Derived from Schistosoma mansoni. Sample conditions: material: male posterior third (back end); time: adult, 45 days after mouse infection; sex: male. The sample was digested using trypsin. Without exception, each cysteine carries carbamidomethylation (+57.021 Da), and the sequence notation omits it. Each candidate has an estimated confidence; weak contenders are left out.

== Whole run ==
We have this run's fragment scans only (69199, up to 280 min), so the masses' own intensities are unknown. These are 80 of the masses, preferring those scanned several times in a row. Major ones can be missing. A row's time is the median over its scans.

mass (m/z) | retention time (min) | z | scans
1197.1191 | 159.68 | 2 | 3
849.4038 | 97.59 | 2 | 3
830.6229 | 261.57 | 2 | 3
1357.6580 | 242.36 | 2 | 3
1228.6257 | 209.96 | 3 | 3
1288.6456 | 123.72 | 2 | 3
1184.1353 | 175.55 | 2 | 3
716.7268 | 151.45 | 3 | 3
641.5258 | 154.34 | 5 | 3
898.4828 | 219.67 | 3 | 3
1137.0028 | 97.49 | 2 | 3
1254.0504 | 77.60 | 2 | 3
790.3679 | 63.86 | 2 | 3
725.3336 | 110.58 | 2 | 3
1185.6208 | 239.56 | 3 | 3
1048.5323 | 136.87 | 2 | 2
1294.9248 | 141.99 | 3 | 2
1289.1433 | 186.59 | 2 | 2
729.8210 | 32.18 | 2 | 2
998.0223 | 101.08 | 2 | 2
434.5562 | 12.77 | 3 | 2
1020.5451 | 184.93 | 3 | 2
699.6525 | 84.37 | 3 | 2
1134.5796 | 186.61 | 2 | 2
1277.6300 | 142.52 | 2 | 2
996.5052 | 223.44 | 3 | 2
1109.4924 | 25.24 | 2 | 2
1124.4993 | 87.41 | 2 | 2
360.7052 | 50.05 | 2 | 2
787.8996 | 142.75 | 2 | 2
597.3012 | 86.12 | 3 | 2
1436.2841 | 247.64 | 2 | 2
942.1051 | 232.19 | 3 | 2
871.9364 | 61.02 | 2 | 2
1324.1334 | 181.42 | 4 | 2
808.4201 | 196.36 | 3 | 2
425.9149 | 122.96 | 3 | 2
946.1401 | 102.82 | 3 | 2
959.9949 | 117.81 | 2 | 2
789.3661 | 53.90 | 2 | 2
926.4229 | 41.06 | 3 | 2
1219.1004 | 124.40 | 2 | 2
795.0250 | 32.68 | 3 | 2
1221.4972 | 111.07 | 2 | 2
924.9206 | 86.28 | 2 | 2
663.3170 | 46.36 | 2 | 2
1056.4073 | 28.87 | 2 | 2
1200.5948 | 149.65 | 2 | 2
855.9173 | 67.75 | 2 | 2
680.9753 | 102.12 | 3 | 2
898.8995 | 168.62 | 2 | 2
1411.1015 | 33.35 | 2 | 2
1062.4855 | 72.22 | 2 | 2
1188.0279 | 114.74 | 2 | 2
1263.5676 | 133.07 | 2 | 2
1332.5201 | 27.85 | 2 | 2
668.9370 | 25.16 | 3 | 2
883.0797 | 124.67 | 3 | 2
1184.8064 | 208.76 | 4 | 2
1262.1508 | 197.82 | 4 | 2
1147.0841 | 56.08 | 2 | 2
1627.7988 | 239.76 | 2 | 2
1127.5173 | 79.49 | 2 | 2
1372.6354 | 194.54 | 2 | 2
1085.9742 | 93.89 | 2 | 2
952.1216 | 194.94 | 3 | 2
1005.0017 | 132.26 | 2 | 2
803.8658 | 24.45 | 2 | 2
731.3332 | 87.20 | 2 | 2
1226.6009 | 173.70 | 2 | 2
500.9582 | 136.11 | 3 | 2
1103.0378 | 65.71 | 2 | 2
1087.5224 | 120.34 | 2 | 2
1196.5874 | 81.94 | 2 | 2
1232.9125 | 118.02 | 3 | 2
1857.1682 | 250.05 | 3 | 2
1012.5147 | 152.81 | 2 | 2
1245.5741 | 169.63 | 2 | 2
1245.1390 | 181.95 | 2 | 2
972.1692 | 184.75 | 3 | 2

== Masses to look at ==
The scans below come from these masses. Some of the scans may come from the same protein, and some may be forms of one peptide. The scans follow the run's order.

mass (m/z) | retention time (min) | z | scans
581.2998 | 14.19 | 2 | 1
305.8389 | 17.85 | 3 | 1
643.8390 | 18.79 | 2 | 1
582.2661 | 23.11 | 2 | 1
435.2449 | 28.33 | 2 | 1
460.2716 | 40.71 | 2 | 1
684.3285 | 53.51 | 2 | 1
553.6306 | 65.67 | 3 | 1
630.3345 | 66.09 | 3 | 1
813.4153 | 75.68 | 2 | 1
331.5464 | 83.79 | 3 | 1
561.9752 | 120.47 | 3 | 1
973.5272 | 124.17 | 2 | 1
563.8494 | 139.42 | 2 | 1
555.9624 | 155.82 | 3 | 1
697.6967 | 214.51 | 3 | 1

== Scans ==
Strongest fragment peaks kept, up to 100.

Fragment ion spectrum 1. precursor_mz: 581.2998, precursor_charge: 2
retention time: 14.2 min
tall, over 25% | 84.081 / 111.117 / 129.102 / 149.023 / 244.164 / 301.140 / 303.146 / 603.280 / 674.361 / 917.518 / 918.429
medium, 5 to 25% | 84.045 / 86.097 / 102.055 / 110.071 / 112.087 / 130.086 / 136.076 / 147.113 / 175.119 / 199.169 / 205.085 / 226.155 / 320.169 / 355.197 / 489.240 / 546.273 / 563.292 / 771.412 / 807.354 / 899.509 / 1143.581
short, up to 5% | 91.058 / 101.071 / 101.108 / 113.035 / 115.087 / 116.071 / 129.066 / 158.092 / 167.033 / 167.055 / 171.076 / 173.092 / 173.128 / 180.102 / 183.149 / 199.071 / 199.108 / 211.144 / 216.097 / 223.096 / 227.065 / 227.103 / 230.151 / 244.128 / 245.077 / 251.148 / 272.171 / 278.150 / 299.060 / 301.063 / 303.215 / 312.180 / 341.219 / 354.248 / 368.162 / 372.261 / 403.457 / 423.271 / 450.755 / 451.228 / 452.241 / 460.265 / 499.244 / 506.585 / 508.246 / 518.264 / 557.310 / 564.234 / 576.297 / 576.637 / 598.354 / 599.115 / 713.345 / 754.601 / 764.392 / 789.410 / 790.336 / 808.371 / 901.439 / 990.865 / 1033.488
Suggested sequence: EDYRPEKPK (99%)
Source protein: NADH dehydrogenase [ubiquinone] 1 alpha subcomplex subunit 6 (c4297_g1_i1, A0A146MHS2)
Fragment ions:
129.102  y1-18
84.081  imm. K-17
244.164  y2
917.518  y7
918.429  b7
226.155  y2-18
147.113  y1
899.509  y7-18
136.076  imm. Y
130.086  y1-17
84.045  imm. E-18
102.055  a1
112.087  imm. R-17
245.077  b2
101.108  imm. K
598.354  y5
564.234  b4
790.336  b6
508.246  b8^2
499.244  b8-18^2
372.261  y3
227.065  b2-18
354.248  y3-18

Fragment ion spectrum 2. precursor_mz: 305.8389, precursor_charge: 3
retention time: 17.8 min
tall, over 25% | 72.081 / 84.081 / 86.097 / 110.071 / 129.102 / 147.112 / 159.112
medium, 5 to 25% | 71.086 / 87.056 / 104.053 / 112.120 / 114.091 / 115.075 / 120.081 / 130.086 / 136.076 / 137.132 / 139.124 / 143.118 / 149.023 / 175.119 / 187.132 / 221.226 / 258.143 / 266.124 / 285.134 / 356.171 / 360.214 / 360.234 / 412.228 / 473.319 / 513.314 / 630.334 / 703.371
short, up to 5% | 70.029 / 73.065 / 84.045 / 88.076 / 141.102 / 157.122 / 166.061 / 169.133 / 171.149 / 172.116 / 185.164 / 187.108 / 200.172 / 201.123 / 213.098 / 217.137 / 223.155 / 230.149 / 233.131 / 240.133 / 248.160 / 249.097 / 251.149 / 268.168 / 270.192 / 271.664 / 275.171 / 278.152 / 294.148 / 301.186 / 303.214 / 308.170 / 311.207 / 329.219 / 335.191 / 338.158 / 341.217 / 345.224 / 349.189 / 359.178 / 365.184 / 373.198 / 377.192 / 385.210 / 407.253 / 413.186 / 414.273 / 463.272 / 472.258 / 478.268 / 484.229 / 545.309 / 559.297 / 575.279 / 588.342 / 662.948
Suggested sequence: SVVAFHQK (99%)
Source protein: Small ribosomal subunit protein uS9 (C4QU02)
Fragment ions:
72.081  imm. V
159.112  a2
110.071  imm. H
84.081  imm. K-17
147.112  y1
129.102  y1-18
120.081  imm. F
130.086  y1-17
258.143  y2-17
630.334  y5
356.171  AFH internal
412.228  y3
559.297  y4
187.108  b2
275.171  y2
84.045  imm. Q-17
268.168  b3-18
484.229  AFHQ internal

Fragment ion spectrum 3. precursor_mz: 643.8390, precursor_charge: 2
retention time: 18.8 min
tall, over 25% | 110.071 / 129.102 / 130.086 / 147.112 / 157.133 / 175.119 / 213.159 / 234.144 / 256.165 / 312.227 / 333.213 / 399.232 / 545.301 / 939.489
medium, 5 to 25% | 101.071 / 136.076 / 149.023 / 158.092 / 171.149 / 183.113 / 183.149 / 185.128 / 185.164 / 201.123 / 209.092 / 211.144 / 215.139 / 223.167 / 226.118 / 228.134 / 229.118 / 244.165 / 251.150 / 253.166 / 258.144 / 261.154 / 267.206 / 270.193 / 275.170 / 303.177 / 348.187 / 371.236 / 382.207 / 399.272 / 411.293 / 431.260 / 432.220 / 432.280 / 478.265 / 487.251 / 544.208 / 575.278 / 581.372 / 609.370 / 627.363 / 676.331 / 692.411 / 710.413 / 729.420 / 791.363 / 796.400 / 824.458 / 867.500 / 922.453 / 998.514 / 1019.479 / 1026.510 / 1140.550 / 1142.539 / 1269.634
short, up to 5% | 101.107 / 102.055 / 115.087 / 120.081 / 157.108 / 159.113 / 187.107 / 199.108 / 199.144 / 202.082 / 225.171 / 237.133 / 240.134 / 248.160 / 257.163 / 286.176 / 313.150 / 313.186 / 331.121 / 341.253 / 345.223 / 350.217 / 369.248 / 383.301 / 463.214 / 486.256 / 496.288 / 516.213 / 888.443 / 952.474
Suggested sequence: RIEPLTNDSNK (99%)
Source protein: DH domain-containing protein (A0A3Q0KRP4)
Fragment ions:
129.102  y1-18
147.112  y1
939.489  b8
130.086  y1-17
399.232  b3
609.370  b5
348.187  y3
261.154  y2
581.372  a5
1026.510  b9
922.453  b8-17
1140.550  b10
371.236  a3
253.166  b2-17
824.458  b7
270.193  b2
692.411  b6-18
710.413  b6
382.207  b3-17
496.288  b4
102.055  imm. E
888.443  y8
101.107  imm. K
463.214  y4

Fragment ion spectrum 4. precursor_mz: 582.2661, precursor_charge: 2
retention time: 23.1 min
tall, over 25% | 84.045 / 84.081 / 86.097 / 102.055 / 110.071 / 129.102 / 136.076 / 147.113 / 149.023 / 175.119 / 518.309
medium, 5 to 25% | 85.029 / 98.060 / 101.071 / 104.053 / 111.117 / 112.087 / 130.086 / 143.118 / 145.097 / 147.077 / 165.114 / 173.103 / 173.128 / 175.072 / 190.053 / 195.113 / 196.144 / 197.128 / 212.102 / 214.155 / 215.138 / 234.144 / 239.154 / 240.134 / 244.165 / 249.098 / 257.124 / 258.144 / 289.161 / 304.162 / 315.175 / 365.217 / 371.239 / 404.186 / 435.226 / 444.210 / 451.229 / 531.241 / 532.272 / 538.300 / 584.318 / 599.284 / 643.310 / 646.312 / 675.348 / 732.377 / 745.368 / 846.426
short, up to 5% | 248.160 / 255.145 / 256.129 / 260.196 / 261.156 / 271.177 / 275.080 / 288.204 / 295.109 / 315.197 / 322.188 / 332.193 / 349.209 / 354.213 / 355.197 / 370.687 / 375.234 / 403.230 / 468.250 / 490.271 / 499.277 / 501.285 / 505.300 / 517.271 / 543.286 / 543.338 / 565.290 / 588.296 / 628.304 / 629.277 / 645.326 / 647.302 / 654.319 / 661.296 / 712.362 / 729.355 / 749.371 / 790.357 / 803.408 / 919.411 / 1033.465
Suggested sequence: (ac)-M(ox)QTVCNQPK (90%)
Source protein: Small ribosomal subunit protein uS9 (C4QU02)
Fragment ions:
129.102  y1-18
84.081  imm. K-17
147.113  y1
84.045  imm. Q-17
130.086  y1-17
101.071  imm. Q
190.053  b1
244.165  y2
104.053  imm. M
846.426  y7
745.368  y6
354.213  y3-18
355.197  y3-17
629.277  y5-17
Probable co-eluting peptide: MDDAGHYTVR/2 at m/z 582.76, with y1 175.119, y3 375.234, y4 538.300, y6 732.377, y9 1033.465

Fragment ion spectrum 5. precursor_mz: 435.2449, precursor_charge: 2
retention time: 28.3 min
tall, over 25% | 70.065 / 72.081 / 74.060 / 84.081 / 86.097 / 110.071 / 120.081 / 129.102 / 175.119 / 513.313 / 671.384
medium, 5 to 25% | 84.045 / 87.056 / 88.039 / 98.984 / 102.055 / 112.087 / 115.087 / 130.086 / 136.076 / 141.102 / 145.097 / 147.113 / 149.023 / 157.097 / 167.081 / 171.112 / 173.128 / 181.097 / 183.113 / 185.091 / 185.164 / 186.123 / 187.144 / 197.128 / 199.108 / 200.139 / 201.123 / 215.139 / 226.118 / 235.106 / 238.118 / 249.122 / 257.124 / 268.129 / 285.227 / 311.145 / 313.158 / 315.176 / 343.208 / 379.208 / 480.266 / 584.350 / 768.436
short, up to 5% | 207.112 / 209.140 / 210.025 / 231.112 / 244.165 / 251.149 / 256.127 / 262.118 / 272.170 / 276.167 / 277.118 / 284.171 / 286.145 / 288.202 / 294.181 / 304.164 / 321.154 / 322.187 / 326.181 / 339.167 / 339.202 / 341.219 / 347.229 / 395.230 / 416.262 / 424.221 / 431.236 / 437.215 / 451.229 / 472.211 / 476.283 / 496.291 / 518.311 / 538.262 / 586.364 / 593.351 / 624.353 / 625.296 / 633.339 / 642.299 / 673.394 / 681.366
Suggested sequence: TPSAPQLR (99%)
Source protein: DH domain-containing protein (A0A3Q0KRP4)
Fragment ions:
86.097  imm. L/I
70.065  imm. P
175.119  y1
513.313  y4
74.060  a1
671.384  y6
84.045  imm. Q-17
171.112  a2
584.350  y5
768.436  y7
181.097  b2-18
199.108  b2
112.087  imm. R-17
268.129  b3-18
238.118  PSA-18 internal
288.202  y2
496.291  y4-17
416.262  y3
256.127  PSA internal
339.202  PQL internal
339.167  b4-18

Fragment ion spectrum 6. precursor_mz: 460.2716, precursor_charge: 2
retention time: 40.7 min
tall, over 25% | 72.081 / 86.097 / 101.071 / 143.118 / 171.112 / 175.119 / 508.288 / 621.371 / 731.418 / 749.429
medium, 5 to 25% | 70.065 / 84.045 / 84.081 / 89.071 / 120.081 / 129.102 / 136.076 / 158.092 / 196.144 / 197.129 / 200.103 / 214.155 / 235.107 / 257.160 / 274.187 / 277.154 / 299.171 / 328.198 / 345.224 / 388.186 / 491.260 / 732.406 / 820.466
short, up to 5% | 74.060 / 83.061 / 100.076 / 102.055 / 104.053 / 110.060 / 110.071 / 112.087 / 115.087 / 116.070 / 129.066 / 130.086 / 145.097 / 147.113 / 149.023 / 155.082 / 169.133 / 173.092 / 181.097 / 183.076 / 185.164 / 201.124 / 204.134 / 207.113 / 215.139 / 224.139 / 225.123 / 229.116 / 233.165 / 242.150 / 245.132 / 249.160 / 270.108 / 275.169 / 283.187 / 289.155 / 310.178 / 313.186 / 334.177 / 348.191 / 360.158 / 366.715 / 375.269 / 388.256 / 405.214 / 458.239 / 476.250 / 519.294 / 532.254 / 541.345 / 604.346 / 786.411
Suggested sequence: VAQIYAVR (99%)
Source protein: Small ribosomal subunit protein uS9 (C4QU02)
Fragment ions:
72.081  imm. V
508.288  y4
621.371  y5
101.071  imm. Q
143.118  a2
175.119  y1
749.429  y6
86.097  imm. L/I
171.112  b2
136.076  imm. Y
345.224  y3
84.045  imm. Q-17
820.466  y7
200.103  AQ internal
732.406  y6-17
214.155  QI-28 internal
299.171  b3
257.160  y2-17
274.187  y2
491.260  y4-17
235.107  YA internal
158.092  y1-17
328.198  y3-17
277.154  IY internal
348.191  IYA internal
242.150  QI internal
313.186  AQI internal
249.160  IY-28 internal
207.113  YA-28 internal
112.087  imm. R-17
405.214  QIY internal
476.250  AQIY internal
604.346  y5-17
334.177  YAV internal

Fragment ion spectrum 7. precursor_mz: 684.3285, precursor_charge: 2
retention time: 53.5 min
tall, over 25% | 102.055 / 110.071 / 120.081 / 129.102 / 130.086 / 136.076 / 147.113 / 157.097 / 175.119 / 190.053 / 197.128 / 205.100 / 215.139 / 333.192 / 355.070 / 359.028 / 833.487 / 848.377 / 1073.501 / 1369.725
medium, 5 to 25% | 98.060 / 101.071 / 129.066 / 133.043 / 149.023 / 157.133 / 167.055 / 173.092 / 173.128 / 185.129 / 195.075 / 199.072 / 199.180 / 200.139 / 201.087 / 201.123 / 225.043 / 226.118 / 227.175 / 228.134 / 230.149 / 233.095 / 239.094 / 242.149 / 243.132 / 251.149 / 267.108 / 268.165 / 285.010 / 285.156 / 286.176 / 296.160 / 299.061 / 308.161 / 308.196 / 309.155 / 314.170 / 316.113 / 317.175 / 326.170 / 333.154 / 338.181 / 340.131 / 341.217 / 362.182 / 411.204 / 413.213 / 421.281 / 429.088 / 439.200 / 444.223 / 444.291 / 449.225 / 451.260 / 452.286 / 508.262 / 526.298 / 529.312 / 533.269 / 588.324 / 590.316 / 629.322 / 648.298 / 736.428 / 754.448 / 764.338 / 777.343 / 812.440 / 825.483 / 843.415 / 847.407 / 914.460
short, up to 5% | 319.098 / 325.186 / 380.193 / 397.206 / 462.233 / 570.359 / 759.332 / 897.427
Suggested sequence: (ac)-M(ox)ESEPPIIHEK (90%)
Source protein: Synaptotagmin (A0A3Q0KTW8)
Fragment ions:
129.102  y1-18
110.071  imm. H
190.053  b1
147.113  y1
102.055  imm. E
833.487  y7
130.086  y1-17
413.213  y3
736.428  y6
526.298  y4
319.098  b2

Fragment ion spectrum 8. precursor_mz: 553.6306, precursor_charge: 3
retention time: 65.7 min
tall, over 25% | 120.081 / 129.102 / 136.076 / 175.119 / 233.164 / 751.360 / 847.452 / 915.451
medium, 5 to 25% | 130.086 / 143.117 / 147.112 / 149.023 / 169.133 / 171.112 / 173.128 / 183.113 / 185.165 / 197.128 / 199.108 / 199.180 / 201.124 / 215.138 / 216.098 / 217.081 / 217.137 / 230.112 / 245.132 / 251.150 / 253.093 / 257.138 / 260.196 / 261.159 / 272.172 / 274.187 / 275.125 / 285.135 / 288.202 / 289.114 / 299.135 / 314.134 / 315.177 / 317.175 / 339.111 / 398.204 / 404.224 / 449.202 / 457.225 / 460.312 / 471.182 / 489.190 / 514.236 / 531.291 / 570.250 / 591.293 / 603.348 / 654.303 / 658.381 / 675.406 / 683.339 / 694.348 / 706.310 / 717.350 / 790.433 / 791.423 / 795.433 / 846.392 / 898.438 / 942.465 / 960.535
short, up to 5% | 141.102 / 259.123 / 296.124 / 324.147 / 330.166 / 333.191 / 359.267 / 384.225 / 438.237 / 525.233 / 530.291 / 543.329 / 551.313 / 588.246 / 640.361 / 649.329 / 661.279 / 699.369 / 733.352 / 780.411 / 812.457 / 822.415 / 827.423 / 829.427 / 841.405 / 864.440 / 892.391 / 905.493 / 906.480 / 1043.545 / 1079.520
Suggested sequence: KSELLSHLPTDYQK (90%)
Source protein: DH domain-containing protein (A0A3Q0KRP4)
Fragment ions:
129.102  y1-18
136.076  imm. Y
751.360  y6
147.112  y1
130.086  y1-17
795.433  b7
654.303  y5
199.108  b2-17
658.381  b6
438.237  y3
864.440  y7
640.361  b6-18
733.352  y6-18

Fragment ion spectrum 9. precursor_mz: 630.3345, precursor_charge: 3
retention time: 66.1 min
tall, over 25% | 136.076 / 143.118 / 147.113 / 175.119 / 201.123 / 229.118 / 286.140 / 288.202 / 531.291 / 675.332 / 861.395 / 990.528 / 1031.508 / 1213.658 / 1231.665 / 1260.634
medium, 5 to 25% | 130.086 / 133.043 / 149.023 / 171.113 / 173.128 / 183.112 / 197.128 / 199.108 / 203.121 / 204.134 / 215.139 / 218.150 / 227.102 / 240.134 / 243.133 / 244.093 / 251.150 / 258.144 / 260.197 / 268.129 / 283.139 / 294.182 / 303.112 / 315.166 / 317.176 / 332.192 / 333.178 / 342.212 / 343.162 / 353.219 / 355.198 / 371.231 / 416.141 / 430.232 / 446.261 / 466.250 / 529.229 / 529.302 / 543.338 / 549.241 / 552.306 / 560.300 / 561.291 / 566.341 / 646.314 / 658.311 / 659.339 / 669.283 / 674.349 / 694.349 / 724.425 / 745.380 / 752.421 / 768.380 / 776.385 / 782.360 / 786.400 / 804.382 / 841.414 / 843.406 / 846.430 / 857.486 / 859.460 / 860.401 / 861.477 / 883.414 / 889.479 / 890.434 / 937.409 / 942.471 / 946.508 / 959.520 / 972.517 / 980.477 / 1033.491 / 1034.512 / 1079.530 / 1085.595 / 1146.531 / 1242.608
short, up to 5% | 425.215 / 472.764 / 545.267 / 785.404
Suggested sequence: RPIAQWHTLQPMPEKG (99%)
Source protein: Synaptotagmin (A0A3Q0KTW8)
Fragment ions:
1231.665  b10
175.119  b3-18^2
990.528  b8
1213.658  b10-18
972.517  b8-18
204.134  y2
1085.595  b9-18
724.425  a6
315.166  y3-18
333.178  y3
752.421  b6
430.232  y4
566.341  b5
552.306  b9^2
768.380  y7-18
889.479  b7

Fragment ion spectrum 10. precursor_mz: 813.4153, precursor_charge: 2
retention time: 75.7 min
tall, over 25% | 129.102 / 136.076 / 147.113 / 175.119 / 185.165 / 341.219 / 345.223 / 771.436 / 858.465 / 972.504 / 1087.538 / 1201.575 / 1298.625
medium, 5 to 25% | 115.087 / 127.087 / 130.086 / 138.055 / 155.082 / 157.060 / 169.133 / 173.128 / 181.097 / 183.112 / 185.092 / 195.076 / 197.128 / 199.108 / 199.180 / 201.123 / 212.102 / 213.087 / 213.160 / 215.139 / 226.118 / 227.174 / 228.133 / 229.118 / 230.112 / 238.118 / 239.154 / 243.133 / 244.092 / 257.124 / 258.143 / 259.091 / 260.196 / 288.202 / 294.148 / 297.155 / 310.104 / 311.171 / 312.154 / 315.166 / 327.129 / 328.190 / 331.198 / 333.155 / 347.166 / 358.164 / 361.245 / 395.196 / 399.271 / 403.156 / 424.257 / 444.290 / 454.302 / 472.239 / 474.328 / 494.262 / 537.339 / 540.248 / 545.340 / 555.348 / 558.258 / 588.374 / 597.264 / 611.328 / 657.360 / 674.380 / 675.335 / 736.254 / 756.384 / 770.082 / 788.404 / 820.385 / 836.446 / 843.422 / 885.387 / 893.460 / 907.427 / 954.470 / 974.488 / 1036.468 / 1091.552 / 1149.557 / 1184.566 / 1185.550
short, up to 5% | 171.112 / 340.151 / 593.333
Suggested sequence: VLDPNDNSPETVGIR (90%)
Source protein: a variant or close relative of O-methyltransferase (A0A5K4F6Z2)
Fragment ions:
1298.625  y12
771.436  y7
972.504  y9
858.465  y8
1087.538  y10
175.119  y1
1201.575  y11
185.165  a2
345.223  y3
545.340  y5
327.129  DPN internal
1184.566  y11-17
213.160  b2
657.360  y6-17
328.190  b3
288.202  y2
444.290  y4
674.380  y6
258.143  TVG internal

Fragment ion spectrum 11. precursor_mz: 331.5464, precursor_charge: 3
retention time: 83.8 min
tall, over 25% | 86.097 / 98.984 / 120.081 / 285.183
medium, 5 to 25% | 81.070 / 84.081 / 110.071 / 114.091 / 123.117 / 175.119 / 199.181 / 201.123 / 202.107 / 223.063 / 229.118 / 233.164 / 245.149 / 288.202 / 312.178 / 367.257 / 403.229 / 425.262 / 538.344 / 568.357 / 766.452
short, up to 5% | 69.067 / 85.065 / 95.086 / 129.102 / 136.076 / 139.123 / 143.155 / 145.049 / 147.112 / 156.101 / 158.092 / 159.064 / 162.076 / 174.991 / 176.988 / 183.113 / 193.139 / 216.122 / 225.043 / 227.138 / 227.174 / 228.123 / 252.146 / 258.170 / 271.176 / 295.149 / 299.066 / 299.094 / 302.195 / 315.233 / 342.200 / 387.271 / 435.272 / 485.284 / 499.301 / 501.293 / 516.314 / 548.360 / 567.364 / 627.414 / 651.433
Suggested sequence: IIDLLIHR (99%)
Source protein: NADH dehydrogenase [ubiquinone] 1 alpha subcomplex subunit 6 (c4297_g1_i1, A0A146MHS2)
Fragment ions:
86.097  imm. L/I
175.119  y1
425.262  y3
538.344  y4
199.181  a2
110.071  imm. H
312.178  y2
766.452  y6
651.433  y5
158.092  y1-17
295.149  y2-17
342.200  b3
227.174  b2

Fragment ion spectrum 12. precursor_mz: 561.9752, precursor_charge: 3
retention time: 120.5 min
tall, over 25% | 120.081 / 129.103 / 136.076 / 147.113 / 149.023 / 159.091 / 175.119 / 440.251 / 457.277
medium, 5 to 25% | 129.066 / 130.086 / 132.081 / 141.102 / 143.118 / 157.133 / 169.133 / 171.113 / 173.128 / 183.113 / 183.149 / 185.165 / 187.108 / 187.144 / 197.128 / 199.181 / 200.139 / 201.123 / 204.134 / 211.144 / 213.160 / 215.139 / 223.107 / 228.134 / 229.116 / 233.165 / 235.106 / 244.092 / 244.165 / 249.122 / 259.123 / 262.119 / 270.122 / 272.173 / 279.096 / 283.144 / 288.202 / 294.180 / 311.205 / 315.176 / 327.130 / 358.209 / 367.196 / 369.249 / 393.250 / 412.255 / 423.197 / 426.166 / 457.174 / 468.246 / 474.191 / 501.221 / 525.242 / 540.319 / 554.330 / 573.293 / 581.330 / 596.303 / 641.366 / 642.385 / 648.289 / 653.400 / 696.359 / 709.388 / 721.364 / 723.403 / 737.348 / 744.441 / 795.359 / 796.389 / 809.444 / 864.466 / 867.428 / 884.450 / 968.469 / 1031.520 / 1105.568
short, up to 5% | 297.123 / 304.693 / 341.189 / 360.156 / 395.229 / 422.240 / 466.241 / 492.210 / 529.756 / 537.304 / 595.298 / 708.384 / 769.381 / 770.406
Suggested sequence: KTLNPVFNETFVFK (99%)
Source protein: Synaptotagmin (A0A3Q0KTW8)
Fragment ions:
120.081  imm. F
129.103  y1-18
440.251  b4-17
457.277  b4
147.113  y1
294.180  y2
130.086  y1-17
554.330  b5
197.128  y3^2
393.250  y3
540.319  y4
867.428  y7-17
653.400  b6
884.450  y7
641.366  y5
1031.520  y8
537.304  b5-17
770.406  y6
492.210  FNET internal

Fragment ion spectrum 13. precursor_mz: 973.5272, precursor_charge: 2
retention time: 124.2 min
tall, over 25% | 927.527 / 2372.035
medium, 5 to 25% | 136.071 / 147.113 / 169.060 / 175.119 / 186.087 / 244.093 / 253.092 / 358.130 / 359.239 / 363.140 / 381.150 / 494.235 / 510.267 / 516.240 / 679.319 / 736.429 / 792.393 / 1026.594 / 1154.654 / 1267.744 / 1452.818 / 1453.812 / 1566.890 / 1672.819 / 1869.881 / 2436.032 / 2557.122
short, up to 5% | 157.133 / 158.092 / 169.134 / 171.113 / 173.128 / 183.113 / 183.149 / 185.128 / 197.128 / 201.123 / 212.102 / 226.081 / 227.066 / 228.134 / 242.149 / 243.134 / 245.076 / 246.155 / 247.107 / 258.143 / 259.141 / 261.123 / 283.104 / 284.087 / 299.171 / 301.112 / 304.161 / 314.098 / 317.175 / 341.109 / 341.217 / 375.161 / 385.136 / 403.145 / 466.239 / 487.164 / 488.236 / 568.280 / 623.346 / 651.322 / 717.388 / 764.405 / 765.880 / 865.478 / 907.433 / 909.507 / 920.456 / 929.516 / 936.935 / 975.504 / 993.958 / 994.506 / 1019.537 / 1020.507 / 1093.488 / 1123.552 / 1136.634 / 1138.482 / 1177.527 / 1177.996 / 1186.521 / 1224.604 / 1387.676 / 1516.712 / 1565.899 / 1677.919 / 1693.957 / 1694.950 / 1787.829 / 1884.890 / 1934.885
Suggested sequence: HDQIGQIQVPLGSVDLAR (99%)
Source protein: Synaptotagmin (A0A3Q0KTW8)
Fragment ions:
927.527  y9
253.092  b2
363.140  b3-18
175.119  y1
359.239  y3
1154.654  y11
381.150  b3
1026.594  y10
1452.818  y14
494.235  b4
679.319  b6
1267.744  y12
510.267  b9^2
792.393  b7
1566.890  y15+i
466.239  a4
258.143  LGS internal
920.456  b8
1694.950  y16+i
158.092  y1-17
299.171  QIG internal
246.155  y2
1565.899  y15
341.217  IQV internal
1136.634  y11-18
1693.957  y16
717.388  y7
764.405  a7
651.322  a6
909.507  y9-18

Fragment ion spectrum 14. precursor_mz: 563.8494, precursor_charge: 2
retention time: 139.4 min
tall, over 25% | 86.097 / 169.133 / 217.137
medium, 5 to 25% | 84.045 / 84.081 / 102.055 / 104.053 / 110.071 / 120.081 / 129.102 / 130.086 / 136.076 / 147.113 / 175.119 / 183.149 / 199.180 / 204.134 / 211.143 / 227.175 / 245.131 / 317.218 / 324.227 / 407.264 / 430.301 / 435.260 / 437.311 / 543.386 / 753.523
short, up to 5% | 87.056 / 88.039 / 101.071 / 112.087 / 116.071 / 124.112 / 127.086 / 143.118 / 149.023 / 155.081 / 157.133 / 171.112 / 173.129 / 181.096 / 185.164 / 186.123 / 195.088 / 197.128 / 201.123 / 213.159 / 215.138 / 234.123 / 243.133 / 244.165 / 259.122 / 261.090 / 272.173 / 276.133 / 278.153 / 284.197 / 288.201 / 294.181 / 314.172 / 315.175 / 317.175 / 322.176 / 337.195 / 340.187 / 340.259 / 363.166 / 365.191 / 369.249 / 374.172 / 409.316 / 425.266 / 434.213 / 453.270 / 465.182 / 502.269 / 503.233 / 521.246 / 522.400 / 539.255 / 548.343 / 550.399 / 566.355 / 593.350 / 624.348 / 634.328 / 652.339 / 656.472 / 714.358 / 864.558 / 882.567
Suggested sequence: LMEPILLLGK (99%)
Source protein: Small ribosomal subunit protein uS9 (C4QU02)
Fragment ions:
86.097  imm. L/I
217.137  a2
324.227  PIL internal
753.523  y7
245.131  b2
129.102  y1-18
204.134  y2
437.311  PILL internal
84.081  imm. K-17
317.218  y3
543.386  y5
430.301  y4
147.113  y1
84.045  imm. E-18
102.055  imm. E
130.086  y1-17
104.053  imm. M
453.270  EPIL internal
882.567  y8
550.399  PILLL internal
656.472  y6
864.558  y8-18
340.259  ILL internal
284.197  LLG internal
186.123  y2-18
322.176  EPI-18 internal
374.172  b3
340.187  EPI internal

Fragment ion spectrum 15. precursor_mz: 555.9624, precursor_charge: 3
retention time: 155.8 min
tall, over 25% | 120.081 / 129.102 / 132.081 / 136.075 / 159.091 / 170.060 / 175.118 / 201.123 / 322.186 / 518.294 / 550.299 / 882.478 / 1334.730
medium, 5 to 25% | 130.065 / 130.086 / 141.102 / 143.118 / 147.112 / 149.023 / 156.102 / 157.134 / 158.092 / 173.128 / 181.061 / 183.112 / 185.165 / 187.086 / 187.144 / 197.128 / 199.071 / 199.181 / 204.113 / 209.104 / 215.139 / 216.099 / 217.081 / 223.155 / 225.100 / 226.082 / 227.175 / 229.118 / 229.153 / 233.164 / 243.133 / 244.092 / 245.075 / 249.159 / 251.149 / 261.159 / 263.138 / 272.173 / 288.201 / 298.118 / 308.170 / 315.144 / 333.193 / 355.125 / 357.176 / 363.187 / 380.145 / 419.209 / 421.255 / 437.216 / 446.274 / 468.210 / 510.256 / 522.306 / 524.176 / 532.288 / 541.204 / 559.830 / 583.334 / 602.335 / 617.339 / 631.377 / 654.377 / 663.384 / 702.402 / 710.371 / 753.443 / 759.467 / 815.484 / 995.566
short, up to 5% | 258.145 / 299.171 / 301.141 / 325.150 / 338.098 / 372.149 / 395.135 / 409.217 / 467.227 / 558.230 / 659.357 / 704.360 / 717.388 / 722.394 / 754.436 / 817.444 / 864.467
Suggested sequence: WQNELLEVAHLWK (99%)
Source protein: NADH dehydrogenase [ubiquinone] 1 alpha subcomplex subunit 6 (c4297_g1_i1, A0A146MHS2)
Fragment ions:
159.091  imm. W
129.102  y1-18
882.478  y7
322.186  AHL internal
333.193  y2
147.112  y1
437.216  EVAH internal
654.377  y5
446.274  y3
130.086  y1-17
583.334  y4
753.443  y6
308.170  VAH internal
995.566  y8
298.118  b2-17
421.255  VAHL internal
357.176  NEL internal
315.144  b2
541.204  b4-17
558.230  b4
372.149  QNE internal
864.467  y7-18

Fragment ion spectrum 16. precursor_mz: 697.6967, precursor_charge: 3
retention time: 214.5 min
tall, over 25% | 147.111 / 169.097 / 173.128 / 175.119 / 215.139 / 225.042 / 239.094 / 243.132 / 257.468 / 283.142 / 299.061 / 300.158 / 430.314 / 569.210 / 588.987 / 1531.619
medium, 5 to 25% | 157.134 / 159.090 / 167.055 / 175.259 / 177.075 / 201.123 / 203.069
Suggested sequence: unknown

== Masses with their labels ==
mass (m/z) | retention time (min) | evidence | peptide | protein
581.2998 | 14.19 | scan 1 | EDYRPEKPK | NADH dehydrogenase [ubiquinone] 1 alpha subcomplex subunit 6 (A0A146MHS2)
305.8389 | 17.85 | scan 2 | SVVAFHQK | Small ribosomal subunit protein uS9 (C4QU02)
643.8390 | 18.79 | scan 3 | RIEPLTNDSNK | DH domain-containing protein (A0A3Q0KRP4)
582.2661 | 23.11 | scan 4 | (ac)-M(ox)QTVCNQPK | Small ribosomal subunit protein uS9 (C4QU02)
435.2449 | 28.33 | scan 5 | TPSAPQLR | DH domain-containing protein (A0A3Q0KRP4)
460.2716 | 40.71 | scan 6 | VAQIYAVR | Small ribosomal subunit protein uS9 (C4QU02)
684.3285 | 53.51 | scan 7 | (ac)-M(ox)ESEPPIIHEK | Synaptotagmin (A0A3Q0KTW8)
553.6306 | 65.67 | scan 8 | KSELLSHLPTDYQK | DH domain-containing protein (A0A3Q0KRP4)
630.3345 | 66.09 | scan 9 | RPIAQWHTLQPMPEKG | Synaptotagmin (A0A3Q0KTW8)
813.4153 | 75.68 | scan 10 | VLDPNDNSPETVGIR | a variant or close relative of O-methyltransferase (A0A5K4F6Z2)
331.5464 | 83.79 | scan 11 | IIDLLIHR | NADH dehydrogenase [ubiquinone] 1 alpha subcomplex subunit 6 (A0A146MHS2)
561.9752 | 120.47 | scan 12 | KTLNPVFNETFVFK | Synaptotagmin (A0A3Q0KTW8)
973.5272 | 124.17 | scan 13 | HDQIGQIQVPLGSVDLAR | Synaptotagmin (A0A3Q0KTW8)
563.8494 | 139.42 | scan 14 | LMEPILLLGK | Small ribosomal subunit protein uS9 (C4QU02)
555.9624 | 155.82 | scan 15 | WQNELLEVAHLWK | NADH dehydrogenase [ubiquinone] 1 alpha subcomplex subunit 6 (A0A146MHS2)
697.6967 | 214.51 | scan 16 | no label | -

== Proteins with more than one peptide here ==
- Scans 1, 11 and 15: 3 peptides of NADH dehydrogenase [ubiquinone] 1 alpha subcomplex subunit 6 (c4297_g1_i1, A0A146MHS2). These scans cover residues 71-91 and 102-110 of its 121 residues.
- Scans 2, 4, 6 and 14: 4 peptides of Small ribosomal subunit protein uS9 (C4QU02). These scans cover residues 1-9, 56-65, 83-90 and 96-103 of its 151 residues.
- Scans 3, 5 and 8: 3 peptides of DH domain-containing protein (A0A3Q0KRP4). These scans cover residues 513-520, 571-581 and 594-607 of its 647 residues.
- Scans 7, 9, 12 and 13: 4 peptides of Synaptotagmin (A0A3Q0KTW8). These scans cover residues 9-19, 197-210, 234-251 and 414-429 of its 429 residues.